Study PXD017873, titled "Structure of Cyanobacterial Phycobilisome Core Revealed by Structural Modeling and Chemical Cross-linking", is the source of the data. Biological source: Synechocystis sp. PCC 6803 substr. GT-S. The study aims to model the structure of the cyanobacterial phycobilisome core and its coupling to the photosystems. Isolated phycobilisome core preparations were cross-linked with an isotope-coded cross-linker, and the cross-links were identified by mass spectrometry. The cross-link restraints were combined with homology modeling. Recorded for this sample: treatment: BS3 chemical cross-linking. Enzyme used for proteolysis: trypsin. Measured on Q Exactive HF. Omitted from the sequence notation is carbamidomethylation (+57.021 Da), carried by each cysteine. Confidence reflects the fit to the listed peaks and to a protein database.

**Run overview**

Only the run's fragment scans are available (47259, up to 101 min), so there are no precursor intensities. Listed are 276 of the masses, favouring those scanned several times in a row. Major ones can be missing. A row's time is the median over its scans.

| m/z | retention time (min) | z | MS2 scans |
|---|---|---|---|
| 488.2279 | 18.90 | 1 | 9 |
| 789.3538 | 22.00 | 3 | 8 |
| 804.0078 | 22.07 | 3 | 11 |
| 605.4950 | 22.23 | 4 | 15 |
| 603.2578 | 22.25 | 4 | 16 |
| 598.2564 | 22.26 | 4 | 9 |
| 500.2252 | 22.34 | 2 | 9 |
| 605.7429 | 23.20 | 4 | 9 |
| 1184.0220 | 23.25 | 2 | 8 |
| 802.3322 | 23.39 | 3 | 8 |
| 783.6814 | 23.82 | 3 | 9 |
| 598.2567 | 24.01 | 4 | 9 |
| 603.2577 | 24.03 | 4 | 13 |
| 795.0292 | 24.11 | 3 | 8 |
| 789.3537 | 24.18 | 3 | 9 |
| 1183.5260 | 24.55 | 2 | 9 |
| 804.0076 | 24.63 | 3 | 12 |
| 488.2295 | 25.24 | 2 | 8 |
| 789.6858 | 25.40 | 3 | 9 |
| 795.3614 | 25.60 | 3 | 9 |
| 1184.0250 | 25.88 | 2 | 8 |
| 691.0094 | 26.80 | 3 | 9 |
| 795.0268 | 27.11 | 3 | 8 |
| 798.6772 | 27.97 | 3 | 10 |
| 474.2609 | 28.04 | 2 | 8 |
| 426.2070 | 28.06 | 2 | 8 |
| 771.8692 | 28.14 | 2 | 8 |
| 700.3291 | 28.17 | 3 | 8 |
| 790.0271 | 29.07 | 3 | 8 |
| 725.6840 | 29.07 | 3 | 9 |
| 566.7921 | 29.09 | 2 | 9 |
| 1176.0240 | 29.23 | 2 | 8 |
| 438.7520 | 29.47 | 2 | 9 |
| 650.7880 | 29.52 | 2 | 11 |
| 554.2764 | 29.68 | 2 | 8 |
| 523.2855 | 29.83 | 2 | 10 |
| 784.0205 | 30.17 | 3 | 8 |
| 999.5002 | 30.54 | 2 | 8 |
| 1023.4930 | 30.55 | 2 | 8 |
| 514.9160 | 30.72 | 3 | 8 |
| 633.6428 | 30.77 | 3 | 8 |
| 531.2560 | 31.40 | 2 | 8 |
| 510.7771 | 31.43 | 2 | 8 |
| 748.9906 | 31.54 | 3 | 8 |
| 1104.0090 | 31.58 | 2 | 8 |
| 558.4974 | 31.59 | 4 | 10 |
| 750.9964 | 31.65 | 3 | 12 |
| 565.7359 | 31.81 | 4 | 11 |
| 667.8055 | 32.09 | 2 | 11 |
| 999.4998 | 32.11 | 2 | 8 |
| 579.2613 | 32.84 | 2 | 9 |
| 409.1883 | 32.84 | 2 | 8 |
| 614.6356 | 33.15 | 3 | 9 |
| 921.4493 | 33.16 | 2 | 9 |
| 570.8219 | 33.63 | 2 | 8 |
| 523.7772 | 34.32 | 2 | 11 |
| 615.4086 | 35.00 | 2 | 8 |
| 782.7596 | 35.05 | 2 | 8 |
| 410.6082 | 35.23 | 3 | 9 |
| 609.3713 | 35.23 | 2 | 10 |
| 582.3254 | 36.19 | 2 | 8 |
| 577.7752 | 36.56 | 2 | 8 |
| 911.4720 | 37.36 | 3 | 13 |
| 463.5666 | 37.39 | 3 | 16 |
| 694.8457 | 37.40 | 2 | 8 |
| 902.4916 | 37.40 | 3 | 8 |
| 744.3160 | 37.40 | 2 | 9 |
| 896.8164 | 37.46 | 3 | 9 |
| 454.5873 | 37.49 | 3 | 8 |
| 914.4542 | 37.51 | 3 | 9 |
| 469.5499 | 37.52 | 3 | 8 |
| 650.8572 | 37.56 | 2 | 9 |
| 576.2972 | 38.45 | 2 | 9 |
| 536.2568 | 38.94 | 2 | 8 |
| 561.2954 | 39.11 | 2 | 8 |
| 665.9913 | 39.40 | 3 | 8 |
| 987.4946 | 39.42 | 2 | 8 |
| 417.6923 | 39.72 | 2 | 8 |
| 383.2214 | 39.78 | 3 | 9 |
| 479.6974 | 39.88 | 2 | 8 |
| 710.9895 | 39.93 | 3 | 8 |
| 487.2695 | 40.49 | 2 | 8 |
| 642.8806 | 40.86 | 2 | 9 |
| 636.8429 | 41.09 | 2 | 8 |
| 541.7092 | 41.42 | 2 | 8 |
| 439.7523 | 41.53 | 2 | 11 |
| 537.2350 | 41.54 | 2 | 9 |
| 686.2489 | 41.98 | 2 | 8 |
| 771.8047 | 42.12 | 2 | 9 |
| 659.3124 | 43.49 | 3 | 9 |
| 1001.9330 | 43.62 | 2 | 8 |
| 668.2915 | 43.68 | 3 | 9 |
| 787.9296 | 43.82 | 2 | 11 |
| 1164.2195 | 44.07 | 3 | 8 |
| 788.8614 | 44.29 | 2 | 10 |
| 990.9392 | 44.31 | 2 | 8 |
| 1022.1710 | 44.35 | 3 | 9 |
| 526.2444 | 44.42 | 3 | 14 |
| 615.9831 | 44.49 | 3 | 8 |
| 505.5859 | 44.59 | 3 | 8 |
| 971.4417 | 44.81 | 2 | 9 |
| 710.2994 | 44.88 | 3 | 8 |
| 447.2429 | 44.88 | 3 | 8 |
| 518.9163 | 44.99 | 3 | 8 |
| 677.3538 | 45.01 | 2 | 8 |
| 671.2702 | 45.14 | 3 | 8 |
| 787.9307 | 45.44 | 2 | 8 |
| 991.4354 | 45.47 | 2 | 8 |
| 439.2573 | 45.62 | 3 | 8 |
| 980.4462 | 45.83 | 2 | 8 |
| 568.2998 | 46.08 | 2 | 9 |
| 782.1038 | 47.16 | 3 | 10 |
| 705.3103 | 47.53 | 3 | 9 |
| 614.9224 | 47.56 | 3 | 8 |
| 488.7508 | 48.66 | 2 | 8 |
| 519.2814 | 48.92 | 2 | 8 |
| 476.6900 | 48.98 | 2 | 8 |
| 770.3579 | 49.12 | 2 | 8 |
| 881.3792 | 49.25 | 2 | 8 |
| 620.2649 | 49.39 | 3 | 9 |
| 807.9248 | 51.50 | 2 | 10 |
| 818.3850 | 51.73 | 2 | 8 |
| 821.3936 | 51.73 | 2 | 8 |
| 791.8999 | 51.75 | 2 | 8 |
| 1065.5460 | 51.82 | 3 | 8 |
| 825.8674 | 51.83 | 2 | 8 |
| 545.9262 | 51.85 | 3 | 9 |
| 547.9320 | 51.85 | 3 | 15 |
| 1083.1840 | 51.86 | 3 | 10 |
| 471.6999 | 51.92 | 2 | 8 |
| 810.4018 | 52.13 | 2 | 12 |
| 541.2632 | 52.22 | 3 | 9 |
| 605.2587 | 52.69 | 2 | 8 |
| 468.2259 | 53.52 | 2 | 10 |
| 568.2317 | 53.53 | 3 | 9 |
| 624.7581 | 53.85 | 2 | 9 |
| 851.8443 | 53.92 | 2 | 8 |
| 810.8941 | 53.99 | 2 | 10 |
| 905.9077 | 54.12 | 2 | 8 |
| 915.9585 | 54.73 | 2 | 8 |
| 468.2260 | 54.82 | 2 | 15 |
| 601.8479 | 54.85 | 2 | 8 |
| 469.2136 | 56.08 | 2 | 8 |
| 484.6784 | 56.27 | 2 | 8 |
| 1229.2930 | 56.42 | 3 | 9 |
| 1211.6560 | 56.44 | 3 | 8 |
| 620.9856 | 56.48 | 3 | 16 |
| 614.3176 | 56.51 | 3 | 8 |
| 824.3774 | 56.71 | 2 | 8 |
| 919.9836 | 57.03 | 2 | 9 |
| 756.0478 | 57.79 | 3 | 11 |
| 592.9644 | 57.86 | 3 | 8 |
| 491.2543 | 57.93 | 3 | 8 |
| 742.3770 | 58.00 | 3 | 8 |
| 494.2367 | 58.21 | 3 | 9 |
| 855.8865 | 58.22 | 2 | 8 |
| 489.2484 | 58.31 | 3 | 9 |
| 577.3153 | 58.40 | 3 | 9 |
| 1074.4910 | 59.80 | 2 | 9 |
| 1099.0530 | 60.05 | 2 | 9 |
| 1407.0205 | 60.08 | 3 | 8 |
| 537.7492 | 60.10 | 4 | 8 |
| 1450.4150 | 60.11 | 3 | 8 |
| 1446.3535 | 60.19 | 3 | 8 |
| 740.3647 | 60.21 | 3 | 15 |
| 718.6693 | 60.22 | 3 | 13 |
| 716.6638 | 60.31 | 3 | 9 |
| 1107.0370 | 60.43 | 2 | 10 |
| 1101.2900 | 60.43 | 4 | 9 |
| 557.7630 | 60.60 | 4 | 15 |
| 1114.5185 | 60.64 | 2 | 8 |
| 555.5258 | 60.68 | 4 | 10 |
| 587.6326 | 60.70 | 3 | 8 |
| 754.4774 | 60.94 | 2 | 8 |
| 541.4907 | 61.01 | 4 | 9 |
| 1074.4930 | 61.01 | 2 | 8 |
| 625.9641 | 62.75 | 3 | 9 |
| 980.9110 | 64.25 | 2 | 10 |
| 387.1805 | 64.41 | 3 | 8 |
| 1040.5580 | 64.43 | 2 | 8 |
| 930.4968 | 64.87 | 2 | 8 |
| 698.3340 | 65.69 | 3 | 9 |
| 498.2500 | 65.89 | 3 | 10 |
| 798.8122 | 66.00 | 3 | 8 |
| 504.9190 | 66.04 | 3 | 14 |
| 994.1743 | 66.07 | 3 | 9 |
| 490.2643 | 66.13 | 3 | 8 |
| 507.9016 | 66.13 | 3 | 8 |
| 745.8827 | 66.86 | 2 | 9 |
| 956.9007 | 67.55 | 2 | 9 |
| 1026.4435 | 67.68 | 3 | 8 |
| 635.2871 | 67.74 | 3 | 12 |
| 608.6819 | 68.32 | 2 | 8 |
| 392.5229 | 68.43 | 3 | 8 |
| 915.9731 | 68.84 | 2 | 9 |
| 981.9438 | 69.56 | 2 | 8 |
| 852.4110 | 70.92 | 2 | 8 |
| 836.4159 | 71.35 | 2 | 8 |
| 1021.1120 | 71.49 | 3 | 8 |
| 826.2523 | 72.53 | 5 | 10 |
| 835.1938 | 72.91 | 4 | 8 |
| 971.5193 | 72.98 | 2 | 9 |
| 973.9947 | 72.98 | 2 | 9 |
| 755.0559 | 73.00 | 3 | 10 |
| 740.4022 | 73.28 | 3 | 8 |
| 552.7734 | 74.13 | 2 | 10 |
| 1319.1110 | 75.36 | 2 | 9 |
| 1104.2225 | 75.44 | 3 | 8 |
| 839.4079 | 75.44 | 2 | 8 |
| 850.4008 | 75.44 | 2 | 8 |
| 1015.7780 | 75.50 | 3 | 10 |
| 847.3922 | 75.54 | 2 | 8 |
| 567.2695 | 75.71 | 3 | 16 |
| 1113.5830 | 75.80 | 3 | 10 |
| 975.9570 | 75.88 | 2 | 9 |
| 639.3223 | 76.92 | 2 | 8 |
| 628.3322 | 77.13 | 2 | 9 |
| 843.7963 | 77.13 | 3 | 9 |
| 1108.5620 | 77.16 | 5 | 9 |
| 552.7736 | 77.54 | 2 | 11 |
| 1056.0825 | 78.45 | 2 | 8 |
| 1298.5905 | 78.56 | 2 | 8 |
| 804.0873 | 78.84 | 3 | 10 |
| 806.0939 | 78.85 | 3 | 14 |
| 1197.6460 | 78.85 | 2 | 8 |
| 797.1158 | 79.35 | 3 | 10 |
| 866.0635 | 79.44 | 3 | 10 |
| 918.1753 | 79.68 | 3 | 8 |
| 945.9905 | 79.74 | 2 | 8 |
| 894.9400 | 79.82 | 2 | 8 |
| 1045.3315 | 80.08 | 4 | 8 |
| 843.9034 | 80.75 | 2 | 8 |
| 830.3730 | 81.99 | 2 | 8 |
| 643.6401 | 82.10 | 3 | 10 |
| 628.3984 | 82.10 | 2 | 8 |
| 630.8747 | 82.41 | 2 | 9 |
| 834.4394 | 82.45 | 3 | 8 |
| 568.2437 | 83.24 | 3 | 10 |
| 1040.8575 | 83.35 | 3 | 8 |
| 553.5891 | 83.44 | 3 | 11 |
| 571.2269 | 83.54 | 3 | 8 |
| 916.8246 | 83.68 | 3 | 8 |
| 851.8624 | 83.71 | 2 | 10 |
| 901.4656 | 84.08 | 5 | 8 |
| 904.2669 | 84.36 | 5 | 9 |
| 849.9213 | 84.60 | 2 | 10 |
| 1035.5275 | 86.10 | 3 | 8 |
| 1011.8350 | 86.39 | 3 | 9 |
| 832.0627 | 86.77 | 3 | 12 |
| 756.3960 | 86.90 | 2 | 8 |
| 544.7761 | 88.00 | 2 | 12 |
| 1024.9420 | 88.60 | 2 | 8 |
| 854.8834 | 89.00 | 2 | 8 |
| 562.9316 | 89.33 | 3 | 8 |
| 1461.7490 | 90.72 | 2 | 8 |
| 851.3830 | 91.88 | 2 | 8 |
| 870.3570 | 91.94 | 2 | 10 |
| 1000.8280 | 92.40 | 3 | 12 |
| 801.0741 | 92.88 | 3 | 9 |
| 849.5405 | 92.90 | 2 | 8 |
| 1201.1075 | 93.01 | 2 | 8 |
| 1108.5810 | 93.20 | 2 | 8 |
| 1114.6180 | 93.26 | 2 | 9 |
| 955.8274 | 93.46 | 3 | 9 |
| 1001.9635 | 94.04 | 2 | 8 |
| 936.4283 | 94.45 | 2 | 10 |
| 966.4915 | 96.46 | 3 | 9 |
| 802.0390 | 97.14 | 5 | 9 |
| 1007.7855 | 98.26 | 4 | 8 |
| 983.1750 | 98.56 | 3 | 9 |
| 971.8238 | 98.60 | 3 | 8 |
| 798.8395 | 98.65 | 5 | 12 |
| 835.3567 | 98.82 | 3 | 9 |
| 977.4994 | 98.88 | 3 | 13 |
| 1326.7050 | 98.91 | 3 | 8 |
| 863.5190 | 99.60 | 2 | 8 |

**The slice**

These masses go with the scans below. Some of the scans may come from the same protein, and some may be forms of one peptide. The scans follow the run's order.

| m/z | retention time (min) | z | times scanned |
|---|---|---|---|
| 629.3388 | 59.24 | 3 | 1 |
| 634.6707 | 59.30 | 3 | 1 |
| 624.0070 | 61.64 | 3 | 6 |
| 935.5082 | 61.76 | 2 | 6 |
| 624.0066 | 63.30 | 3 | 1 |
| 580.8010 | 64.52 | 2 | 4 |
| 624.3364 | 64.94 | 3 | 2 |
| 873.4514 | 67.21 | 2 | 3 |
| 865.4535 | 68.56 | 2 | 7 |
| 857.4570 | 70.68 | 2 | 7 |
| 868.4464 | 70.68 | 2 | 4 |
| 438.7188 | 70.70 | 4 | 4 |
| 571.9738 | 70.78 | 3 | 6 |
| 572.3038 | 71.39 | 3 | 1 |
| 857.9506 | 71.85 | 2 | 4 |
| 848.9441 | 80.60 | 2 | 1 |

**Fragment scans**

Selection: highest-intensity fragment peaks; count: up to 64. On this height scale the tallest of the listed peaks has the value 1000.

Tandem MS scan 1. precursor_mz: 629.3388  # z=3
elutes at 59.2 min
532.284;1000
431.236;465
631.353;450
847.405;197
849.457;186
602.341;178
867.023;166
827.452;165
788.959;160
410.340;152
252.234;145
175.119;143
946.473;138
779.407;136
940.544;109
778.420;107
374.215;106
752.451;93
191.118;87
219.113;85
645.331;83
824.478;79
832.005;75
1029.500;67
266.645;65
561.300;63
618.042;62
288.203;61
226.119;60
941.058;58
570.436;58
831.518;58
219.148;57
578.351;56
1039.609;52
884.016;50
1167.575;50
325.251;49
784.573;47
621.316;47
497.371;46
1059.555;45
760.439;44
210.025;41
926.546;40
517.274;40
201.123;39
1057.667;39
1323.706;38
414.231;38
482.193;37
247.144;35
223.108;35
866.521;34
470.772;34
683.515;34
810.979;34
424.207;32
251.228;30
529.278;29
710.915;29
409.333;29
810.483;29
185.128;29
Top hit: RQLGFPQIVW[Oxidation]QNEVR - fairly confident, 90%
Labelled peaks:
m/z 175.119: y1
m/z 191.118: b3-NH3(2+)
m/z 414.231: b7(2+)
m/z 424.207: y6(2+)
m/z 470.772: b8(2+)
m/z 517.274: y4
m/z 602.341: b5
m/z 645.331: y5
m/z 827.452: b7
m/z 847.405: y6
m/z 940.544: b8
m/z 946.473: y7
m/z 1039.609: b9
m/z 1059.555: y8

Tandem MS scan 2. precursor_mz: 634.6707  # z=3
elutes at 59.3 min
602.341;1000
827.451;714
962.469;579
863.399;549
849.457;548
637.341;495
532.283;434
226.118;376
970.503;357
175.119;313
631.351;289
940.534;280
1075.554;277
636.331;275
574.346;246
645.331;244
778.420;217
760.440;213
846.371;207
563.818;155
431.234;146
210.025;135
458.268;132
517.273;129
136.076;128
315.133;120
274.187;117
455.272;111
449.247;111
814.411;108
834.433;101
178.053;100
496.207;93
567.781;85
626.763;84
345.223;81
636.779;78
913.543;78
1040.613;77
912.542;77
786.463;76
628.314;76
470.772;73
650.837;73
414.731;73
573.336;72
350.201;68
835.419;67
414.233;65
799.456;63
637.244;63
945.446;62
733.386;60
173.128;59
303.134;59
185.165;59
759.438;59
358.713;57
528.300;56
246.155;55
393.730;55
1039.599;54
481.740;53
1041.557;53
Compared with scan 1, this peptide measures about 16.00 Da heavier. The peaks in common include scan 1's b7, b7(2+), b8, b8(2+), b9, y1, y4 and y5. Moved by the same mass: scan 1's y6 to 863.399, y7 to 962.469, y8 to 1075.554.
Top hit: RQLGFPQIVW[Dioxidation]QNEVR - fairly confident, 90%
Labelled peaks:
m/z 175.119: y1
m/z 226.118: internal PQ
m/z 274.187: y2
m/z 350.201: b6(2+)
m/z 414.233: b7(2+)
m/z 455.272: b4
m/z 470.772: b8(2+)
m/z 481.740: y7(2+)
m/z 517.273: y4
m/z 574.346: a5
m/z 602.341: b5
m/z 645.331: y5
m/z 650.837: y10(2+)
m/z 799.456: a7
m/z 827.451: b7
m/z 846.371: y6-NH3
m/z 863.399: y6
m/z 912.542: a8
m/z 913.543: a8 iso1
m/z 940.534: b8
m/z 945.446: y7-NH3
m/z 962.469: y7
m/z 1039.599: b9
m/z 1075.554: y8

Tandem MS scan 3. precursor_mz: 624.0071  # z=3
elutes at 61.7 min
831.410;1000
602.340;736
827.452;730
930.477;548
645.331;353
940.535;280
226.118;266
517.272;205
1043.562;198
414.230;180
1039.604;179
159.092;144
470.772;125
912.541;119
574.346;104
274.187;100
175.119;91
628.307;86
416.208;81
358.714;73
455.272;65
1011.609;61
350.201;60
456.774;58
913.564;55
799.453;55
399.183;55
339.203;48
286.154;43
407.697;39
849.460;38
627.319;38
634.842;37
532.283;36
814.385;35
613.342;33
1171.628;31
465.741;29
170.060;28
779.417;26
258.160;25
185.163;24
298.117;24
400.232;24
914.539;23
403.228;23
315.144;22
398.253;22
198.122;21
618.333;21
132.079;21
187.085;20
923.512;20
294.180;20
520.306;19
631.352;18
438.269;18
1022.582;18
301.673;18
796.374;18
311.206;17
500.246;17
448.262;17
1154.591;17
Relative to scan 1, the neutral mass is about 16.00 Da lighter. The peaks in common include that scan's b7, b7(2+), b8, b8(2+), b9, y1, y4 and y5. Moved by the same mass, divided by the ion's charge: that scan's y6 to 831.410, y6(2+) to 416.208, y7 to 930.477, y8 to 1043.562.
Top hit: RQLGFPQIVWQNEVR - confident, 99%
Labelled peaks:
m/z 159.092: imm(W)
m/z 175.119: y1
m/z 198.122: internal PQ-CO
m/z 226.118: internal PQ
m/z 258.160: internal VW-CO
m/z 274.187: y2
m/z 286.154: internal VW
m/z 301.673: b5(2+)
m/z 315.144: internal WQ
m/z 339.203: internal PQI
m/z 350.201: b6(2+)
m/z 398.253: b3
m/z 403.228: y3
m/z 407.697: y6-NH3(2+)
m/z 414.230: b7(2+)
m/z 416.208: y6(2+)
m/z 438.269: internal PQIV
m/z 455.272: b4
m/z 465.741: y7(2+)
m/z 470.772: b8(2+)
m/z 500.246: y4-NH3
m/z 517.272: y4
m/z 520.306: b9(2+)
m/z 574.346: a5
m/z 602.340: b5
m/z 613.342: b10(2+)
m/z 618.333: p-NH3(3+)
m/z 627.319: y5-H2O
m/z 628.307: y5-NH3
m/z 634.842: y10(2+)
m/z 645.331: y5
m/z 799.453: a7
m/z 814.385: y6-NH3
m/z 827.452: b7
m/z 831.410: y6
m/z 912.541: a8
m/z 923.512: b8-NH3
m/z 930.477: y7
m/z 940.535: b8
m/z 1011.609: a9
m/z 1022.582: b9-NH3
m/z 1039.604: b9
m/z 1043.562: y8
m/z 1154.591: y9-NH3
m/z 1171.628: y9

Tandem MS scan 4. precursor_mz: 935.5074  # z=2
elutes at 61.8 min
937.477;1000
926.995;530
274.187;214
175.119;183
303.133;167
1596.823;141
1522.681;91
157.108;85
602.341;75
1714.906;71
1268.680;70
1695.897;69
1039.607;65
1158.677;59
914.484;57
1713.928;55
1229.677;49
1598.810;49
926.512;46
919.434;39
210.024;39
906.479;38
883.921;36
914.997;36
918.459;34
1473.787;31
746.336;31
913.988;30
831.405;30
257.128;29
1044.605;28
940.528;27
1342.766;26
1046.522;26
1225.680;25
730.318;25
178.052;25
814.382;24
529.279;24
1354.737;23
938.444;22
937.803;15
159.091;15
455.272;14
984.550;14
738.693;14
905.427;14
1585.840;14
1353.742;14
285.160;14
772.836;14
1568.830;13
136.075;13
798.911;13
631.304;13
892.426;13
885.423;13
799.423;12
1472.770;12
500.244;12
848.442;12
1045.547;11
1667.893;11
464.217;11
The same neutral mass as scan 3, at another charge and at about the same time. Shared peaks include that scan's b4, b5, b8, b9, y1, y2 and y6.
Top hit: RQLGFPQIVWQNEVR - confident, 99%
Labelled peaks:
m/z 157.108: y1-H2O
m/z 159.091: imm(W)
m/z 175.119: y1
m/z 274.187: y2
m/z 455.272: b4
m/z 500.244: y4-NH3
m/z 602.341: b5
m/z 798.911: b13(2+)
m/z 814.382: y6-NH3
m/z 831.405: y6
m/z 848.442: b14(2+)
m/z 926.512: p-H2O(2+)
m/z 926.995: p-NH3(2+)
m/z 940.528: b8
m/z 1039.607: b9
m/z 1225.680: b10
m/z 1268.680: y10
m/z 1353.742: b11
m/z 1472.770: y12
m/z 1568.830: y13-NH3
m/z 1585.840: y13
m/z 1596.823: b13
m/z 1667.893: a14
m/z 1695.897: b14
m/z 1713.928: y14

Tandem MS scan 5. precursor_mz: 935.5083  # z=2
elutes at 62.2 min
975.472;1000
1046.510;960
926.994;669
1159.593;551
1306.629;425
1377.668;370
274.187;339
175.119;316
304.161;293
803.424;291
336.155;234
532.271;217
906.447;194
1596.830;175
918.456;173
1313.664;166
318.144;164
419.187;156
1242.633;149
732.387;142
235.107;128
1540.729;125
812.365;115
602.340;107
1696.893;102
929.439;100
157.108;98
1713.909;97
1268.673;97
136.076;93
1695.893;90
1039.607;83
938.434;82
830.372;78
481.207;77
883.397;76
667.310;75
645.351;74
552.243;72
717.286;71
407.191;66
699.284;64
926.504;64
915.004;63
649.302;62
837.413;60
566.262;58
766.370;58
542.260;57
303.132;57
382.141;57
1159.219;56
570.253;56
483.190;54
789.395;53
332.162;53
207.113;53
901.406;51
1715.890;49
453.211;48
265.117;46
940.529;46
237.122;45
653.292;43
Same precursor as scan 4 and at about the same time. The peaks in common include scan 4's b8, b9, b13, b14, y1, y2, y10 and y14.
Top hit: RQLGFPQIVWQNEVR - fairly confident, 90%
Labelled peaks:
m/z 157.108: y1-H2O
m/z 175.119: y1
m/z 274.187: y2
m/z 602.340: b5
m/z 926.504: p-H2O(2+)
m/z 926.994: p-NH3(2+)
m/z 940.529: b8
m/z 1039.607: b9
m/z 1268.673: y10
m/z 1596.830: b13
m/z 1695.893: b14
m/z 1696.893: y14-NH3
m/z 1713.909: y14

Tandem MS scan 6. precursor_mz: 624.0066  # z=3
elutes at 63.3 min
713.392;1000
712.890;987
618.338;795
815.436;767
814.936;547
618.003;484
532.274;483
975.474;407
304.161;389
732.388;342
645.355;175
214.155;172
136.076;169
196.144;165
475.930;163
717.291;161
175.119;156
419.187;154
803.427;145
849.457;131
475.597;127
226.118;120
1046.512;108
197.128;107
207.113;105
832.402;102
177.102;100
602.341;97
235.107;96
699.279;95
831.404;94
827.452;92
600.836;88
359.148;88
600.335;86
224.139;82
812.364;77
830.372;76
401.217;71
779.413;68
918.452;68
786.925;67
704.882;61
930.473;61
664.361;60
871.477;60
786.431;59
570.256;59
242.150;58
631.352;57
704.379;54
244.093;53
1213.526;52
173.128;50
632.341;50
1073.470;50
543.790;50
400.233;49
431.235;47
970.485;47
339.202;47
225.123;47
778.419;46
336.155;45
Top hit: QLGFPQIVWQNEVRR - confident, 99%
Labelled peaks:
m/z 175.119: y1
m/z 214.155: a2
m/z 224.139: b2-H2O
m/z 225.123: b2-NH3
m/z 242.150: b2
m/z 339.202: internal PQI
m/z 401.217: y6(2+)
m/z 543.790: y8(2+)
m/z 600.335: y9(2+)
m/z 600.836: y9(2+) iso1
m/z 618.003: p-H2O(3+)
m/z 618.338: p-H2O(3+) iso1
m/z 664.361: y10(2+)
m/z 704.379: y11-NH3(2+)
m/z 704.882: y11-NH3(2+) iso1
m/z 712.890: y11(2+)
m/z 713.392: y11(2+) iso1
m/z 786.431: y12(2+)
m/z 814.936: y13(2+)
m/z 815.436: y13(2+) iso1
m/z 871.477: y14(2+)
m/z 970.485: y7-NH3

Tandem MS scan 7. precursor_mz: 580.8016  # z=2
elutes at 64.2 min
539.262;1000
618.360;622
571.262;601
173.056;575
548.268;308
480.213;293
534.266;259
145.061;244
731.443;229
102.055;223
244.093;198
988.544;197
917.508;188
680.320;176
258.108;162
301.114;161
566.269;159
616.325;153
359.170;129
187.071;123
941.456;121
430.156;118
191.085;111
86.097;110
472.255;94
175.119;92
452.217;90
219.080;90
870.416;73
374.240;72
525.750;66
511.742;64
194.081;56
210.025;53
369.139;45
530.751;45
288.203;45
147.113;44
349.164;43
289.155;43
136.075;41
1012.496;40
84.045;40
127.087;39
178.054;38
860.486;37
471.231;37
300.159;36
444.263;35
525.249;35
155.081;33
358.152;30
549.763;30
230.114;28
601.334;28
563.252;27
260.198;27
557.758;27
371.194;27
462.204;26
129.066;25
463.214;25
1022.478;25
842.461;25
Top hit: [Carbamyl]-EAGELPFNIK - fairly confident, 90%
Labelled peaks:
m/z 84.045: imm(E-H2O)
m/z 86.097: imm(L/I)
m/z 102.055: imm(E)
m/z 145.061: a1
m/z 147.113: y1
m/z 173.056: b1
m/z 244.093: b2
m/z 258.108: internal AGE
m/z 260.198: y2
m/z 301.114: b3
m/z 359.170: internal PFN
m/z 371.194: internal AGEL
m/z 374.240: y3
m/z 430.156: b4
m/z 472.255: internal LPFN
m/z 601.334: y5-NH3
m/z 618.360: y5
m/z 731.443: y6
m/z 860.486: y7
m/z 917.508: y8
m/z 988.544: y9

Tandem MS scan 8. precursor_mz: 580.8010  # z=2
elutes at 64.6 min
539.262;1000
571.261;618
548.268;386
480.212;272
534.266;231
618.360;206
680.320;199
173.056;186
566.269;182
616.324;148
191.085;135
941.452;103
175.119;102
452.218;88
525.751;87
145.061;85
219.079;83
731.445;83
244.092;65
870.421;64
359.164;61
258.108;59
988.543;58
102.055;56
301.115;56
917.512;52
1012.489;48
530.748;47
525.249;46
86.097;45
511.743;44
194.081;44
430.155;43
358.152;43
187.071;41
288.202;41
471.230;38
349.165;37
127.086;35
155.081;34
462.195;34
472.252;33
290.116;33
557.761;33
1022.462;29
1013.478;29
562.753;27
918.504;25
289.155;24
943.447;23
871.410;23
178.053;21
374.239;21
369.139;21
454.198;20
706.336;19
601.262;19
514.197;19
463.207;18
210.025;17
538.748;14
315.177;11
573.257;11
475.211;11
Same precursor as scan 7 and at about the same time. The peaks in common include scan 7's b2, b3, b4, y3, y5, y6, y8 and y9.
Top hit: [Carbamyl]-EAGELPFNIK - fairly confident, 90%
Labelled peaks:
m/z 86.097: imm(L/I)
m/z 102.055: imm(E)
m/z 145.061: a1
m/z 173.056: b1
m/z 244.092: b2
m/z 301.115: b3
m/z 374.239: y3
m/z 430.155: b4
m/z 618.360: y5
m/z 731.445: y6
m/z 917.512: y8
m/z 988.543: y9

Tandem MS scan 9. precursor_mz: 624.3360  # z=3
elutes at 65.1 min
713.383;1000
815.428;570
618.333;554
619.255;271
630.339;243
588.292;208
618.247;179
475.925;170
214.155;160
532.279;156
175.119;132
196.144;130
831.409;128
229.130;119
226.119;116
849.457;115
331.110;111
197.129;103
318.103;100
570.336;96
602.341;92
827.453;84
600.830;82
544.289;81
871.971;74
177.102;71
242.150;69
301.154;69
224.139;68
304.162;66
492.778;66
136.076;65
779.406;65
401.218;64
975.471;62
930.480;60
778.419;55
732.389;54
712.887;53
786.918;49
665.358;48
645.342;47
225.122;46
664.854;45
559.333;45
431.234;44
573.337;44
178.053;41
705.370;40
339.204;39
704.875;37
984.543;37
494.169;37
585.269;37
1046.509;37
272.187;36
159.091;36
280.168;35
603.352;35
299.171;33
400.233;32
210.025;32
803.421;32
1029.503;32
Compared with scan 6, this peptide measures about 0.99 Da heavier. The peaks in common include scan 6's b2 and y1. Shifted by that mass, divided by the ion's charge: scan 6's y8(2+) to 544.289, y9(2+) to 600.830, y10(2+) to 664.854, y11(2+) to 713.383, y12(2+) to 786.918.
Top hit: QLGFPQIVWQN[Deamidated]EVRR - leaning, 75% or QLGFPQIVWQ[Deamidated]NEVRR - doubtful, 15%
Too few site-determining ions to place the modification firmly.
Labelled peaks, assuming the first:
m/z 159.091: imm(W)
m/z 175.119: y1
m/z 214.155: a2
m/z 224.139: b2-H2O
m/z 225.122: b2-NH3
m/z 226.119: internal PQ
m/z 242.150: b2
m/z 280.168: y4(2+)
m/z 299.171: b3
m/z 339.204: internal PQI
m/z 544.289: y8(2+)
m/z 559.333: y4
m/z 600.830: y9(2+)
m/z 618.333: p-H2O(3+)
m/z 664.854: y10(2+)
m/z 665.358: y10(2+) iso1
m/z 704.875: y11-NH3(2+)
m/z 705.370: y11-NH3(2+) iso1
m/z 713.383: y11(2+)
m/z 786.918: y12(2+)
m/z 815.428: y13(2+)
m/z 871.971: y14(2+)

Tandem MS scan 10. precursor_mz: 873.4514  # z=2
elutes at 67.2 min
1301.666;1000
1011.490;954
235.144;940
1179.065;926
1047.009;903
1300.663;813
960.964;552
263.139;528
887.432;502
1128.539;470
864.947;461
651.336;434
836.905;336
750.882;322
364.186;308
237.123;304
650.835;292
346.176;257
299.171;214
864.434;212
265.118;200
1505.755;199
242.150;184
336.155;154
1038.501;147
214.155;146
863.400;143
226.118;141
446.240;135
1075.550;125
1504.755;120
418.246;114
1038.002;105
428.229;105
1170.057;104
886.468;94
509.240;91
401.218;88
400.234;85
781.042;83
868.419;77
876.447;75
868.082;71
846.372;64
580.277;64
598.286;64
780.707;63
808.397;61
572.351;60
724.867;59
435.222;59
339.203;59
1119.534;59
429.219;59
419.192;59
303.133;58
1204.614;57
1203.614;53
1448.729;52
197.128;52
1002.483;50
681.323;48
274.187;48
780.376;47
Relative to scan 2, this peptide measures about 156.10 Da lighter. The peaks in common include that scan's y2, y6, y8 and y10(2+). Moved by the same mass: that scan's b4 to 299.171 (b3 here), b5 to 446.240 (b4 here).
Top hit: QLGFPQIVW[Dioxidation]QNEVR - leaning, 75%
Labelled peaks:
m/z 214.155: a2
m/z 242.150: b2
m/z 274.187: y2
m/z 299.171: b3
m/z 339.203: internal PQI
m/z 418.246: a4
m/z 428.229: b4-H2O
m/z 446.240: b4
m/z 650.835: y10(2+)
m/z 651.336: y10(2+) iso1
m/z 846.372: y6-NH3
m/z 863.400: y6
m/z 1075.550: y8
m/z 1203.614: y9
m/z 1204.614: y9 iso1
m/z 1300.663: y10
m/z 1301.666: y10 iso1
m/z 1504.755: y12
m/z 1505.755: y12 iso1

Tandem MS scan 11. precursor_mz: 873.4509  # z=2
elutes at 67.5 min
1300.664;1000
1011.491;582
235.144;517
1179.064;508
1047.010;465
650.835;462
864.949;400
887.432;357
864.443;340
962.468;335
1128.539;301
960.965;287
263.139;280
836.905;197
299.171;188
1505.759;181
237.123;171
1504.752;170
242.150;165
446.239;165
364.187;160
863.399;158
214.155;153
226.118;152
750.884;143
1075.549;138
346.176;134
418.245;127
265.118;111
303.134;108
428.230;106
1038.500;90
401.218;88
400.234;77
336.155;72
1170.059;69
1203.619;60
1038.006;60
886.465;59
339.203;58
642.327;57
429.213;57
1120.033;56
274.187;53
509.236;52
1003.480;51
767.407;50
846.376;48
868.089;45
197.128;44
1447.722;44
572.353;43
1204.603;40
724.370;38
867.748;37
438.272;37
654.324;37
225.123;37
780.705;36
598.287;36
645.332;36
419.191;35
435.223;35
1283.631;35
Against scan 2, the neutral mass is about 156.10 Da lighter. Shared peaks include that scan's y2, y5, y6, y7, y8 and y10(2+). Shifted by that mass: that scan's b4 to 299.171 (b3 here), b5 to 446.239 (b4 here).
Top hit: QLGFPQIVW[Dioxidation]QNEVR - fairly confident, 90%
Labelled peaks:
m/z 214.155: a2
m/z 225.123: b2-NH3
m/z 226.118: internal PQ
m/z 242.150: b2
m/z 274.187: y2
m/z 299.171: b3
m/z 339.203: internal PQI
m/z 418.245: a4
m/z 428.230: b4-H2O
m/z 429.213: b4-NH3
m/z 438.272: internal PQIV
m/z 446.239: b4
m/z 642.327: y10-NH3(2+)
m/z 645.332: y5
m/z 650.835: y10(2+)
m/z 654.324: b6-NH3
m/z 724.370: y11(2+)
m/z 767.407: b7-NH3
m/z 846.376: y6-NH3
m/z 863.399: y6
m/z 864.443: p-H2O(2+)
m/z 864.949: p-H2O(2+) iso1
m/z 962.468: y7
m/z 1075.549: y8
m/z 1203.619: y9
m/z 1283.631: y10-NH3
m/z 1300.664: y10
m/z 1447.722: y11
m/z 1504.752: y12
m/z 1505.759: y12 iso1

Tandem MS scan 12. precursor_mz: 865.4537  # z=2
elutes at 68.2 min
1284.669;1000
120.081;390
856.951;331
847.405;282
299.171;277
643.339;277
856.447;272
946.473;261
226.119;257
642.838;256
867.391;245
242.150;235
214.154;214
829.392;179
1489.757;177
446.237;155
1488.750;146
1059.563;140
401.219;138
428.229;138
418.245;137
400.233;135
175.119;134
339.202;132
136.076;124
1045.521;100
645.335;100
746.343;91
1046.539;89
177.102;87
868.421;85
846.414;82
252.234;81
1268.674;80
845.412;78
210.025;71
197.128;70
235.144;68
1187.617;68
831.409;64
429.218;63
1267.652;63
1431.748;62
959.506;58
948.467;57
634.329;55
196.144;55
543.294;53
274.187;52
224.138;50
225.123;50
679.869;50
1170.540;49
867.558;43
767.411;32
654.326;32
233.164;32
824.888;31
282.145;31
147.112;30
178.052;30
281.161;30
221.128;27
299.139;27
Compared with scan 1, this peptide measures about 156.10 Da lighter. Recurring here: scan 1's y1, y5, y6, y7 and y8. Shifted by that mass: scan 1's b5 to 446.237 (b4 here).
Top hit: QLGFPQIVW[Oxidation]QNEVR - leaning, 75%
Labelled peaks:
m/z 120.081: imm(F)
m/z 175.119: y1
m/z 214.154: a2
m/z 224.138: b2-H2O
m/z 225.123: b2-NH3
m/z 226.119: internal PQ
m/z 242.150: b2
m/z 274.187: y2
m/z 281.161: b3-H2O
m/z 282.145: b3-NH3
m/z 299.171: b3
m/z 339.202: internal PQI
m/z 418.245: a4
m/z 428.229: b4-H2O
m/z 429.218: b4-NH3
m/z 446.237: b4
m/z 543.294: b5
m/z 634.329: y10-NH3(2+)
m/z 642.838: y10(2+)
m/z 643.339: y10(2+) iso1
m/z 645.335: y5
m/z 654.326: b6-NH3
m/z 767.411: b7-NH3
m/z 829.392: y6-H2O
m/z 847.405: y6
m/z 856.447: p-H2O(2+)
m/z 856.951: p-H2O(2+) iso1
m/z 946.473: y7
m/z 1059.563: y8
m/z 1187.617: y9
m/z 1267.652: y10-NH3
m/z 1284.669: y10
m/z 1431.748: y11
m/z 1488.750: y12
m/z 1489.757: y12 iso1

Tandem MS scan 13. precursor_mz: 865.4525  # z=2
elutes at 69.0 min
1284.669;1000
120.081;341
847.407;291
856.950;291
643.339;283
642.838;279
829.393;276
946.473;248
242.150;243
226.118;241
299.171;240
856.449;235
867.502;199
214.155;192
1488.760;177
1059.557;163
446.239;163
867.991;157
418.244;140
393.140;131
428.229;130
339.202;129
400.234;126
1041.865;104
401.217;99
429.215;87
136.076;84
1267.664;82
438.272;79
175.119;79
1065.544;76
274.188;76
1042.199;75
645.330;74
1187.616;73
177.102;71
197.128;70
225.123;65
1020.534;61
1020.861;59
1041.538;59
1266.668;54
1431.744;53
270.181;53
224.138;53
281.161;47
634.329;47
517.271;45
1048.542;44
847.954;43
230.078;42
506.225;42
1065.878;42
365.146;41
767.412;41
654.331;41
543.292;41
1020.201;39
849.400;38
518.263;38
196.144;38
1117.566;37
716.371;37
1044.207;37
Relative to scan 1, this peptide measures about 156.10 Da lighter. Shared peaks include that scan's y1, y4, y5, y6, y7 and y8. Moved by the same mass: scan 1's b5 to 446.239 (b4 here).
Top hit: QLGFPQIVW[Oxidation]QNEVR - fairly confident, 90%
Labelled peaks:
m/z 120.081: imm(F)
m/z 175.119: y1
m/z 214.155: a2
m/z 224.138: b2-H2O
m/z 225.123: b2-NH3
m/z 226.118: internal PQ
m/z 242.150: b2
m/z 274.188: y2
m/z 281.161: b3-H2O
m/z 299.171: b3
m/z 339.202: internal PQI
m/z 418.244: a4
m/z 428.229: b4-H2O
m/z 429.215: b4-NH3
m/z 438.272: internal PQIV
m/z 446.239: b4
m/z 517.271: y4
m/z 543.292: b5
m/z 634.329: y10-NH3(2+)
m/z 642.838: y10(2+)
m/z 643.339: y10(2+) iso1
m/z 645.330: y5
m/z 654.331: b6-NH3
m/z 716.371: y11(2+)
m/z 767.412: b7-NH3
m/z 829.393: y6-H2O
m/z 847.407: y6
m/z 856.449: p-H2O(2+)
m/z 856.950: p-H2O(2+) iso1
m/z 946.473: y7
m/z 1041.538: y8-H2O
m/z 1059.557: y8
m/z 1187.616: y9
m/z 1266.668: y10-H2O
m/z 1267.664: y10-H2O iso1
m/z 1284.669: y10
m/z 1431.744: y11
m/z 1488.760: y12

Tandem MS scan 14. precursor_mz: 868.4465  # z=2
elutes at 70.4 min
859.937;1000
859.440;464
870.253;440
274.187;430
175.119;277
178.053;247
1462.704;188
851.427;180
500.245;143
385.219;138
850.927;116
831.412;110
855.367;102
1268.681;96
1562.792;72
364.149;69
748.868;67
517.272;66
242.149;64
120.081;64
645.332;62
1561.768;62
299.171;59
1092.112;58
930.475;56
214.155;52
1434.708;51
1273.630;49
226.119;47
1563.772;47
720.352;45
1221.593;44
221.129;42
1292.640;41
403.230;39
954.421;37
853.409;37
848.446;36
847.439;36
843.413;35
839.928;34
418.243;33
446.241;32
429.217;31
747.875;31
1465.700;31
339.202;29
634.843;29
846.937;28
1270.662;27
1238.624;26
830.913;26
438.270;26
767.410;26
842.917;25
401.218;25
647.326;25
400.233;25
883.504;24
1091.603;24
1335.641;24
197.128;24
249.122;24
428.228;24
Top hit: not identified

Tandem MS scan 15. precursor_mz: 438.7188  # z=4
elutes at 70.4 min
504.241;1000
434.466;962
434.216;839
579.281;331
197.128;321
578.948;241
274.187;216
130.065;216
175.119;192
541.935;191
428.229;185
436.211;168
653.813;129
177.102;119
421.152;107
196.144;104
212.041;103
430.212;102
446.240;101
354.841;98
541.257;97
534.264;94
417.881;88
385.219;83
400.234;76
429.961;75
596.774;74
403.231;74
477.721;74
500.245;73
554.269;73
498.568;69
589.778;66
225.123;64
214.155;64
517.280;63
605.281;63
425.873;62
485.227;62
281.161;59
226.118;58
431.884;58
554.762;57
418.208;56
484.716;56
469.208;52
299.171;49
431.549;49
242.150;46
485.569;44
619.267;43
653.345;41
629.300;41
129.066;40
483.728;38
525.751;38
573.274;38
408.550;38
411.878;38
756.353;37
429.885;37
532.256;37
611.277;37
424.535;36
Top hit: unidentified

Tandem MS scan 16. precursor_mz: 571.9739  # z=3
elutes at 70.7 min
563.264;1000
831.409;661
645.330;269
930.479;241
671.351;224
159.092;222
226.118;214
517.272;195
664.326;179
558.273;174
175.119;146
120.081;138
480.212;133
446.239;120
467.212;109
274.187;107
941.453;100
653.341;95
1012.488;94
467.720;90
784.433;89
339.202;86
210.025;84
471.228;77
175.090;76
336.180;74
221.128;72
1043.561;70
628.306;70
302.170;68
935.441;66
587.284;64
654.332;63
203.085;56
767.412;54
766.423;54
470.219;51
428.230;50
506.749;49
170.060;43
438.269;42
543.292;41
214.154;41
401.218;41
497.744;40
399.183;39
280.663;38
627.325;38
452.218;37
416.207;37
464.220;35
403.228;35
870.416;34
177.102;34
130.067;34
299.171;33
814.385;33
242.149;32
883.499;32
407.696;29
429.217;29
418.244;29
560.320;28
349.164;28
Relative to scan 13, the neutral mass is about 15.99 Da lighter. The peaks in common include that scan's b2, b3, b4, b5, y1, y2, y4 and y5. Moved by the same mass: scan 13's y6 to 831.409, y7 to 930.479, y8 to 1043.561.
Top hit: QLGFPQIVWQNEVR - confident, 99%
Labelled peaks:
m/z 120.081: imm(F)
m/z 159.092: imm(W)
m/z 175.119: y1
m/z 214.154: a2
m/z 226.118: internal PQ
m/z 242.149: b2
m/z 274.187: y2
m/z 299.171: b3
m/z 339.202: internal PQI
m/z 403.228: y3
m/z 407.696: y6-NH3(2+)
m/z 416.207: y6(2+)
m/z 418.244: a4
m/z 428.230: b4-H2O
m/z 429.217: b4-NH3
m/z 438.269: internal PQIV
m/z 446.239: b4
m/z 517.272: y4
m/z 543.292: b5
m/z 627.325: y5-H2O
m/z 628.306: y5-NH3
m/z 645.330: y5
m/z 653.341: b6-H2O
m/z 671.351: b6
m/z 766.423: b7-H2O
m/z 767.412: b7-NH3
m/z 784.433: b7
m/z 814.385: y6-NH3
m/z 831.409: y6
m/z 883.499: b8
m/z 930.479: y7
m/z 1043.561: y8

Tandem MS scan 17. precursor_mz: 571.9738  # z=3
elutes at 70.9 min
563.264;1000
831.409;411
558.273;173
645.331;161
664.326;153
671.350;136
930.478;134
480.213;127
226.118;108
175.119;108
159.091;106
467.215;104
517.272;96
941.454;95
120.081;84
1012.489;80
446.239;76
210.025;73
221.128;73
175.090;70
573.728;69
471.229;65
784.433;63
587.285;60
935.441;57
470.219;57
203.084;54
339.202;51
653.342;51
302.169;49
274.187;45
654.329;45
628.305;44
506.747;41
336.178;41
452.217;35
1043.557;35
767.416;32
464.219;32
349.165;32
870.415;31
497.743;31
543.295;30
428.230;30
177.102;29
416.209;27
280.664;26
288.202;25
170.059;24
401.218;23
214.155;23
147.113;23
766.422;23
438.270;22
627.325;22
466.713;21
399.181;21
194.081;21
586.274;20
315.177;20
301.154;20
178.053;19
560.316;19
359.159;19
Same precursor as scan 16 and at about the same time. Recurring here: scan 16's y1, y2, y4, y5, y6, y6(2+), y7 and y8.
Top hit: QLGFPQIVWQNEVR - confident, 99%
Labelled peaks:
m/z 120.081: imm(F)
m/z 159.091: imm(W)
m/z 175.119: y1
m/z 214.155: a2
m/z 274.187: y2
m/z 339.202: internal PQI
m/z 416.209: y6(2+)
m/z 428.230: b4-H2O
m/z 438.270: internal PQIV
m/z 446.239: b4
m/z 517.272: y4
m/z 543.295: b5
m/z 627.325: y5-H2O
m/z 628.305: y5-NH3
m/z 645.331: y5
m/z 653.342: b6-H2O
m/z 654.329: b6-NH3
m/z 671.350: b6
m/z 766.422: b7-H2O
m/z 784.433: b7
m/z 831.409: y6
m/z 930.478: y7
m/z 1043.557: y8

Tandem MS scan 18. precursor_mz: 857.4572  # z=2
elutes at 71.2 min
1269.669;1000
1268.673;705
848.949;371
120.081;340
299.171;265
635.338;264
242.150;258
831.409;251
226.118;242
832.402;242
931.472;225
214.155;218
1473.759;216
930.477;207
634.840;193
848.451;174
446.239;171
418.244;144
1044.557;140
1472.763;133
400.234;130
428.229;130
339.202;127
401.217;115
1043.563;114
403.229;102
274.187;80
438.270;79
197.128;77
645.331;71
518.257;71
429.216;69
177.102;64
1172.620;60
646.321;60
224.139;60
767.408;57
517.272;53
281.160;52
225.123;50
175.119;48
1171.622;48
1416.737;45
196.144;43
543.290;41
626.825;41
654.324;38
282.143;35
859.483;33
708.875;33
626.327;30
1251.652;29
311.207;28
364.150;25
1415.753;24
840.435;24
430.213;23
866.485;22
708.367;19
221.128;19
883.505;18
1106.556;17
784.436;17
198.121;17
The same neutral mass as scan 16, at another charge. Recurring here: scan 16's y1, y2, y3, y4, y5, y6, y7 and y8.
Top hit: QLGFPQIVWQNEVR - confident, 99%
Labelled peaks:
m/z 120.081: imm(F)
m/z 175.119: y1
m/z 198.121: internal PQ-CO
m/z 214.155: a2
m/z 224.139: b2-H2O
m/z 225.123: b2-NH3
m/z 226.118: internal PQ
m/z 242.150: b2
m/z 274.187: y2
m/z 281.160: b3-H2O
m/z 282.143: b3-NH3
m/z 299.171: b3
m/z 339.202: internal PQI
m/z 403.229: y3
m/z 418.244: a4
m/z 428.229: b4-H2O
m/z 429.216: b4-NH3
m/z 438.270: internal PQIV
m/z 446.239: b4
m/z 517.272: y4
m/z 543.290: b5
m/z 626.327: y10-NH3(2+)
m/z 626.825: y10-NH3(2+) iso1
m/z 634.840: y10(2+)
m/z 635.338: y10(2+) iso1
m/z 645.331: y5
m/z 654.324: b6-NH3
m/z 708.367: y11(2+)
m/z 708.875: y11(2+) iso1
m/z 767.408: b7-NH3
m/z 784.436: b7
m/z 831.409: y6
m/z 848.451: p-H2O(2+)
m/z 848.949: p-NH3(2+)
m/z 883.505: b8
m/z 930.477: y7
m/z 1043.563: y8
m/z 1044.557: y8 iso1
m/z 1171.622: y9
m/z 1172.620: y9 iso1
m/z 1251.652: y10-NH3
m/z 1268.673: y10
m/z 1269.669: y10 iso1
m/z 1415.753: y11
m/z 1472.763: y12
m/z 1473.759: y12 iso1

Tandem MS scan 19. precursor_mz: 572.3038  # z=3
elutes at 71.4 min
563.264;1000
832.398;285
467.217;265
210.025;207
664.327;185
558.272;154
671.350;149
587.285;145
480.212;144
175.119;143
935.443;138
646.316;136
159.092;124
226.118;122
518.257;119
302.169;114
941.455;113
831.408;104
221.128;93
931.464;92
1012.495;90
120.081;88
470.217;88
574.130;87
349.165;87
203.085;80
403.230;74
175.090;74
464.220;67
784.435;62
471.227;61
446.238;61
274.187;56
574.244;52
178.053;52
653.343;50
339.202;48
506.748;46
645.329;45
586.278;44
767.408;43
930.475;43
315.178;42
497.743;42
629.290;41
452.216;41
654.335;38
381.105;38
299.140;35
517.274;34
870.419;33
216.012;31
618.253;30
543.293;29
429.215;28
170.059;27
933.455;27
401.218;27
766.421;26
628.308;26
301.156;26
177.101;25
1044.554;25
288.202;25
Relative to scan 16, the neutral mass is about 0.99 Da heavier. The peaks in common include that scan's b4, b5, b6, b7, y1, y2 and y3. Moved by the same mass: scan 16's y4 to 518.257, y5 to 646.316, y6 to 832.398, y7 to 931.464, y8 to 1044.554.
Top hit: QLGFPQIVWQN[Deamidated]EVR - fairly confident, 90% or QLGFPQIVWQ[Deamidated]NEVR - doubtful, 10%
Too few site-determining ions to place the modification firmly.
Labelled peaks, assuming the first:
m/z 120.081: imm(F)
m/z 159.092: imm(W)
m/z 175.119: y1
m/z 274.187: y2
m/z 339.202: internal PQI
m/z 403.230: y3
m/z 429.215: b4-NH3
m/z 446.238: b4
m/z 518.257: y4
m/z 543.293: b5
m/z 628.308: y5-H2O
m/z 629.290: y5-NH3
m/z 646.316: y5
m/z 653.343: b6-H2O
m/z 671.350: b6
m/z 766.421: b7-H2O
m/z 767.408: b7-NH3
m/z 784.435: b7
m/z 832.398: y6
m/z 931.464: y7
m/z 1044.554: y8

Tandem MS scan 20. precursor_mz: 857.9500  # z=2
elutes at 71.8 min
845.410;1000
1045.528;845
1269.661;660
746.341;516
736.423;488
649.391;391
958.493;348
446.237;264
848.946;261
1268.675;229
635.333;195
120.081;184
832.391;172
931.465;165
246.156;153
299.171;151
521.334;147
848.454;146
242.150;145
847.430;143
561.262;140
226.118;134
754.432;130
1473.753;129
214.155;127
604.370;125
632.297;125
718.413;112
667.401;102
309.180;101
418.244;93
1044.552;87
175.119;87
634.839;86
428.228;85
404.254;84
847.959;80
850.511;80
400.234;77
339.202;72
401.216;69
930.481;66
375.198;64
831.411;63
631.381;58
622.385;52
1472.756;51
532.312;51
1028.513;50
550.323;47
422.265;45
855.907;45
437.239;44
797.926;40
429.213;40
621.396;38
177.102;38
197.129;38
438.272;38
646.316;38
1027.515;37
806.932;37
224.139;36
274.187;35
Same neutral mass as scan 19, in a different charge state and at about the same time. The peaks in common include scan 19's b4, y1, y2, y5, y6, y7 and y8.
Top hit: QLGFPQIVWQN[Deamidated]EVR - tentative, 55% or QLGFPQIVWQ[Deamidated]NEVR - tentative, 45%
Too few site-determining ions to place the modification firmly.
Labelled peaks, assuming the first:
m/z 120.081: imm(F)
m/z 175.119: y1
m/z 214.155: a2
m/z 224.139: b2-H2O
m/z 242.150: b2
m/z 274.187: y2
m/z 299.171: b3
m/z 339.202: internal PQI
m/z 418.244: a4
m/z 428.228: b4-H2O
m/z 429.213: b4-NH3
m/z 438.272: internal PQIV
m/z 446.237: b4
m/z 635.333: y10(2+)
m/z 646.316: y5
m/z 832.391: y6
m/z 848.946: p-H2O(2+)
m/z 931.465: y7
m/z 1027.515: y8-NH3
m/z 1044.552: y8
m/z 1269.661: y10
m/z 1473.753: y12

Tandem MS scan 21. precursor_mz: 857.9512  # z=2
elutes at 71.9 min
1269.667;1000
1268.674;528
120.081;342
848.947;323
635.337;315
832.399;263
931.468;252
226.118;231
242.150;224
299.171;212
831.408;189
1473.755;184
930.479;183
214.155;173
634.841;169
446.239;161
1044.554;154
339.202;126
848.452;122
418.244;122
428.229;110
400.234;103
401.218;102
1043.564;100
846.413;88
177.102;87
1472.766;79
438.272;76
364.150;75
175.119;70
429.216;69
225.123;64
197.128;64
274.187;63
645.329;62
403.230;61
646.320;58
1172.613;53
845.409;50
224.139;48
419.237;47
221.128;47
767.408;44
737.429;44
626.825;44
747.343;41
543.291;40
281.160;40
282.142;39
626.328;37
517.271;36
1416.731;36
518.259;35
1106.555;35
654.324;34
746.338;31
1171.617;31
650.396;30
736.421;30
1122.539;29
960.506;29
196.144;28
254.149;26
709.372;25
The same neutral mass as scan 19, at another charge. Recurring here: scan 19's y1, y2, y3, y4, y5, y6, y7 and y8.
Top hit: QLGFPQIVWQN[Deamidated]EVR - leaning, 75% or QLGFPQIVWQ[Deamidated]NEVR - doubtful, 20%
Too few site-determining ions to place the modification firmly.
Labelled peaks, assuming the first:
m/z 120.081: imm(F)
m/z 175.119: y1
m/z 214.155: a2
m/z 224.139: b2-H2O
m/z 225.123: b2-NH3
m/z 226.118: internal PQ
m/z 242.150: b2
m/z 274.187: y2
m/z 281.160: b3-H2O
m/z 282.142: b3-NH3
m/z 299.171: b3
m/z 339.202: internal PQI
m/z 403.230: y3
m/z 418.244: a4
m/z 428.229: b4-H2O
m/z 429.216: b4-NH3
m/z 438.272: internal PQIV
m/z 446.239: b4
m/z 518.259: y4
m/z 543.291: b5
m/z 626.328: y10-H2O(2+)
m/z 626.825: y10-NH3(2+)
m/z 635.337: y10(2+)
m/z 646.320: y5
m/z 654.324: b6-NH3
m/z 767.408: b7-NH3
m/z 832.399: y6
m/z 848.947: p-H2O(2+)
m/z 931.468: y7
m/z 1044.554: y8
m/z 1172.613: y9
m/z 1269.667: y10
m/z 1416.731: y11
m/z 1473.755: y12

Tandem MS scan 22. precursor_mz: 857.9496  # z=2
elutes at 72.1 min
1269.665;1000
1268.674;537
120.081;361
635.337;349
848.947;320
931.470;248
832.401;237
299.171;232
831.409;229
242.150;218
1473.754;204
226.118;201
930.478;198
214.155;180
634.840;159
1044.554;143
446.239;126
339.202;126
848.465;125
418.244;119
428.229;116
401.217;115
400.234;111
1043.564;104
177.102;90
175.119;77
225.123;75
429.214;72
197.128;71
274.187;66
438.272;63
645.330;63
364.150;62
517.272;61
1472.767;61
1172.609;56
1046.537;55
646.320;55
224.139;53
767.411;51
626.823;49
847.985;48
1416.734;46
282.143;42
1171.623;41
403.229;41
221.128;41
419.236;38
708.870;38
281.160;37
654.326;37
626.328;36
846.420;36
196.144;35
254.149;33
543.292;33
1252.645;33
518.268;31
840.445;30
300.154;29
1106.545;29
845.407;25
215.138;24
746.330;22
Same neutral mass as scan 19, in a different charge state. A modification may sit on another residue here, which would move the fragments between the two sites. Recurring here: scan 19's b5, y1, y2, y3, y5, y6, y7 and y8.
Top hit: QLGFPQIVWQ[Deamidated]NEVR - leaning, 65% or QLGFPQIVWQN[Deamidated]EVR - doubtful, 15% or QLGFPQ[Deamidated]IVWQNEVR - doubtful, 15%
Too few site-determining ions to place the modification firmly.
Labelled peaks, assuming the first:
m/z 120.081: imm(F)
m/z 175.119: y1
m/z 214.155: a2
m/z 224.139: b2-H2O
m/z 225.123: b2-NH3
m/z 226.118: internal PQ
m/z 242.150: b2
m/z 274.187: y2
m/z 281.160: b3-H2O
m/z 282.143: b3-NH3
m/z 299.171: b3
m/z 339.202: internal PQI
m/z 403.229: y3
m/z 418.244: a4
m/z 428.229: b4-H2O
m/z 429.214: b4-NH3
m/z 438.272: internal PQIV
m/z 446.239: b4
m/z 517.272: y4
m/z 543.292: b5
m/z 626.328: y10-H2O(2+)
m/z 626.823: y10-NH3(2+)
m/z 635.337: y10(2+)
m/z 646.320: y5
m/z 654.326: b6-NH3
m/z 708.870: y11(2+)
m/z 767.411: b7-NH3
m/z 832.401: y6
m/z 848.947: p-H2O(2+)
m/z 931.470: y7
m/z 1044.554: y8
m/z 1172.609: y9
m/z 1252.645: y10-NH3
m/z 1269.665: y10
m/z 1416.734: y11
m/z 1473.754: y12

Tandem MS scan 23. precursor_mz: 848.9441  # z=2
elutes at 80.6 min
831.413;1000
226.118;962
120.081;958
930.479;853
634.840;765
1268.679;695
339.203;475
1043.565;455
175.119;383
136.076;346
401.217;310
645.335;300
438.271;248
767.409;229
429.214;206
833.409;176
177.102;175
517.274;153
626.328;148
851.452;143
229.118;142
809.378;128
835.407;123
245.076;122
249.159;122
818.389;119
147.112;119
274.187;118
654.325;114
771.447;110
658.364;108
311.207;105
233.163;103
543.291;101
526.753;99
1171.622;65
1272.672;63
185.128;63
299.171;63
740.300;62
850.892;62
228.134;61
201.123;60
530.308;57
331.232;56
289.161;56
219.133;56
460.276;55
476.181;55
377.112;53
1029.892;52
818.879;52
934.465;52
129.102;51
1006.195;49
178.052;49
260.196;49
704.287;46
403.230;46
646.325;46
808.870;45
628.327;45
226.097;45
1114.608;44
Against scan 17, the neutral mass is about 17.03 Da lighter. Shared peaks include scan 17's y1, y2, y4, y5, y6, y7 and y8. Moved by the same mass: that scan's b4 to 429.214, b6 to 654.325, b7 to 767.409.
Top hit: [Gln->pyro-Glu]-QLGFPQIVWQNEVR - confident, 99%
Labelled peaks:
m/z 120.081: imm(F)
m/z 175.119: y1
m/z 201.123: internal EV-CO
m/z 226.118: internal PQ
m/z 229.118: internal EV
m/z 274.187: y2
m/z 339.203: internal PQI
m/z 401.217: a4
m/z 403.230: y3
m/z 429.214: b4
m/z 438.271: internal PQIV
m/z 517.274: y4
m/z 626.328: y10-NH3(2+)
m/z 634.840: y10(2+)
m/z 645.335: y5
m/z 654.325: b6
m/z 767.409: b7
m/z 831.413: y6
m/z 930.479: y7
m/z 1043.565: y8
m/z 1171.622: y9
m/z 1268.679: y10

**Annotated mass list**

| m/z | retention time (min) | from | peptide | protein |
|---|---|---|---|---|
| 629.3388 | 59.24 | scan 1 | RQLGFPQIVW[Oxidation]QNEVR | cpcG |
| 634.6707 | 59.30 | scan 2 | RQLGFPQIVW[Dioxidation]QNEVR | cpcG |
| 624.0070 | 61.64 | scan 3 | RQLGFPQIVWQNEVR | cpcG |
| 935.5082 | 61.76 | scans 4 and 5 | RQLGFPQIVWQNEVR | cpcG |
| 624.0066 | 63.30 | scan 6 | QLGFPQIVWQNEVRR | cpcG |
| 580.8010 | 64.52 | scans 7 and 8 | [Carbamyl]-EAGELPFNIK | cpcG |
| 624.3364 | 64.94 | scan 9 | QLGFPQIVWQN[Deamidated]EVRR (site uncertain) | cpcG |
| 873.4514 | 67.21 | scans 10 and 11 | QLGFPQIVW[Dioxidation]QNEVR | cpcG |
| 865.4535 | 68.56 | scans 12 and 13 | QLGFPQIVW[Oxidation]QNEVR | cpcG |
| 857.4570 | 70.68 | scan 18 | QLGFPQIVWQNEVR | cpcG |
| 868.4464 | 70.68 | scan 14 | unassigned | - |
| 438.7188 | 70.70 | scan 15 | unassigned | - |
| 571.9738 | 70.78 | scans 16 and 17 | QLGFPQIVWQNEVR | cpcG |
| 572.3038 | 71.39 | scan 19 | QLGFPQIVWQN[Deamidated]EVR (site uncertain) | cpcG |
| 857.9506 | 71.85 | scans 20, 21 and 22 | QLGFPQIVWQN[Deamidated]EVR (site uncertain) | cpcG |
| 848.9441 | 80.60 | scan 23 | [Gln->pyro-Glu]-QLGFPQIVWQNEVR | cpcG |

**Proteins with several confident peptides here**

- Scans 1, 2, 3, 4, 5, 6, 7, 8, 9, 11, 13, 16, 17, 18, 19, 20, 21, 22 and 23: 4 peptides of Phycobilisome rod-core linker polypeptide CpcG (cpcG, P73093). These scans cover residues 168-177 and 187-202 of its 249 residues. Scans 10 and 12 may belong here too.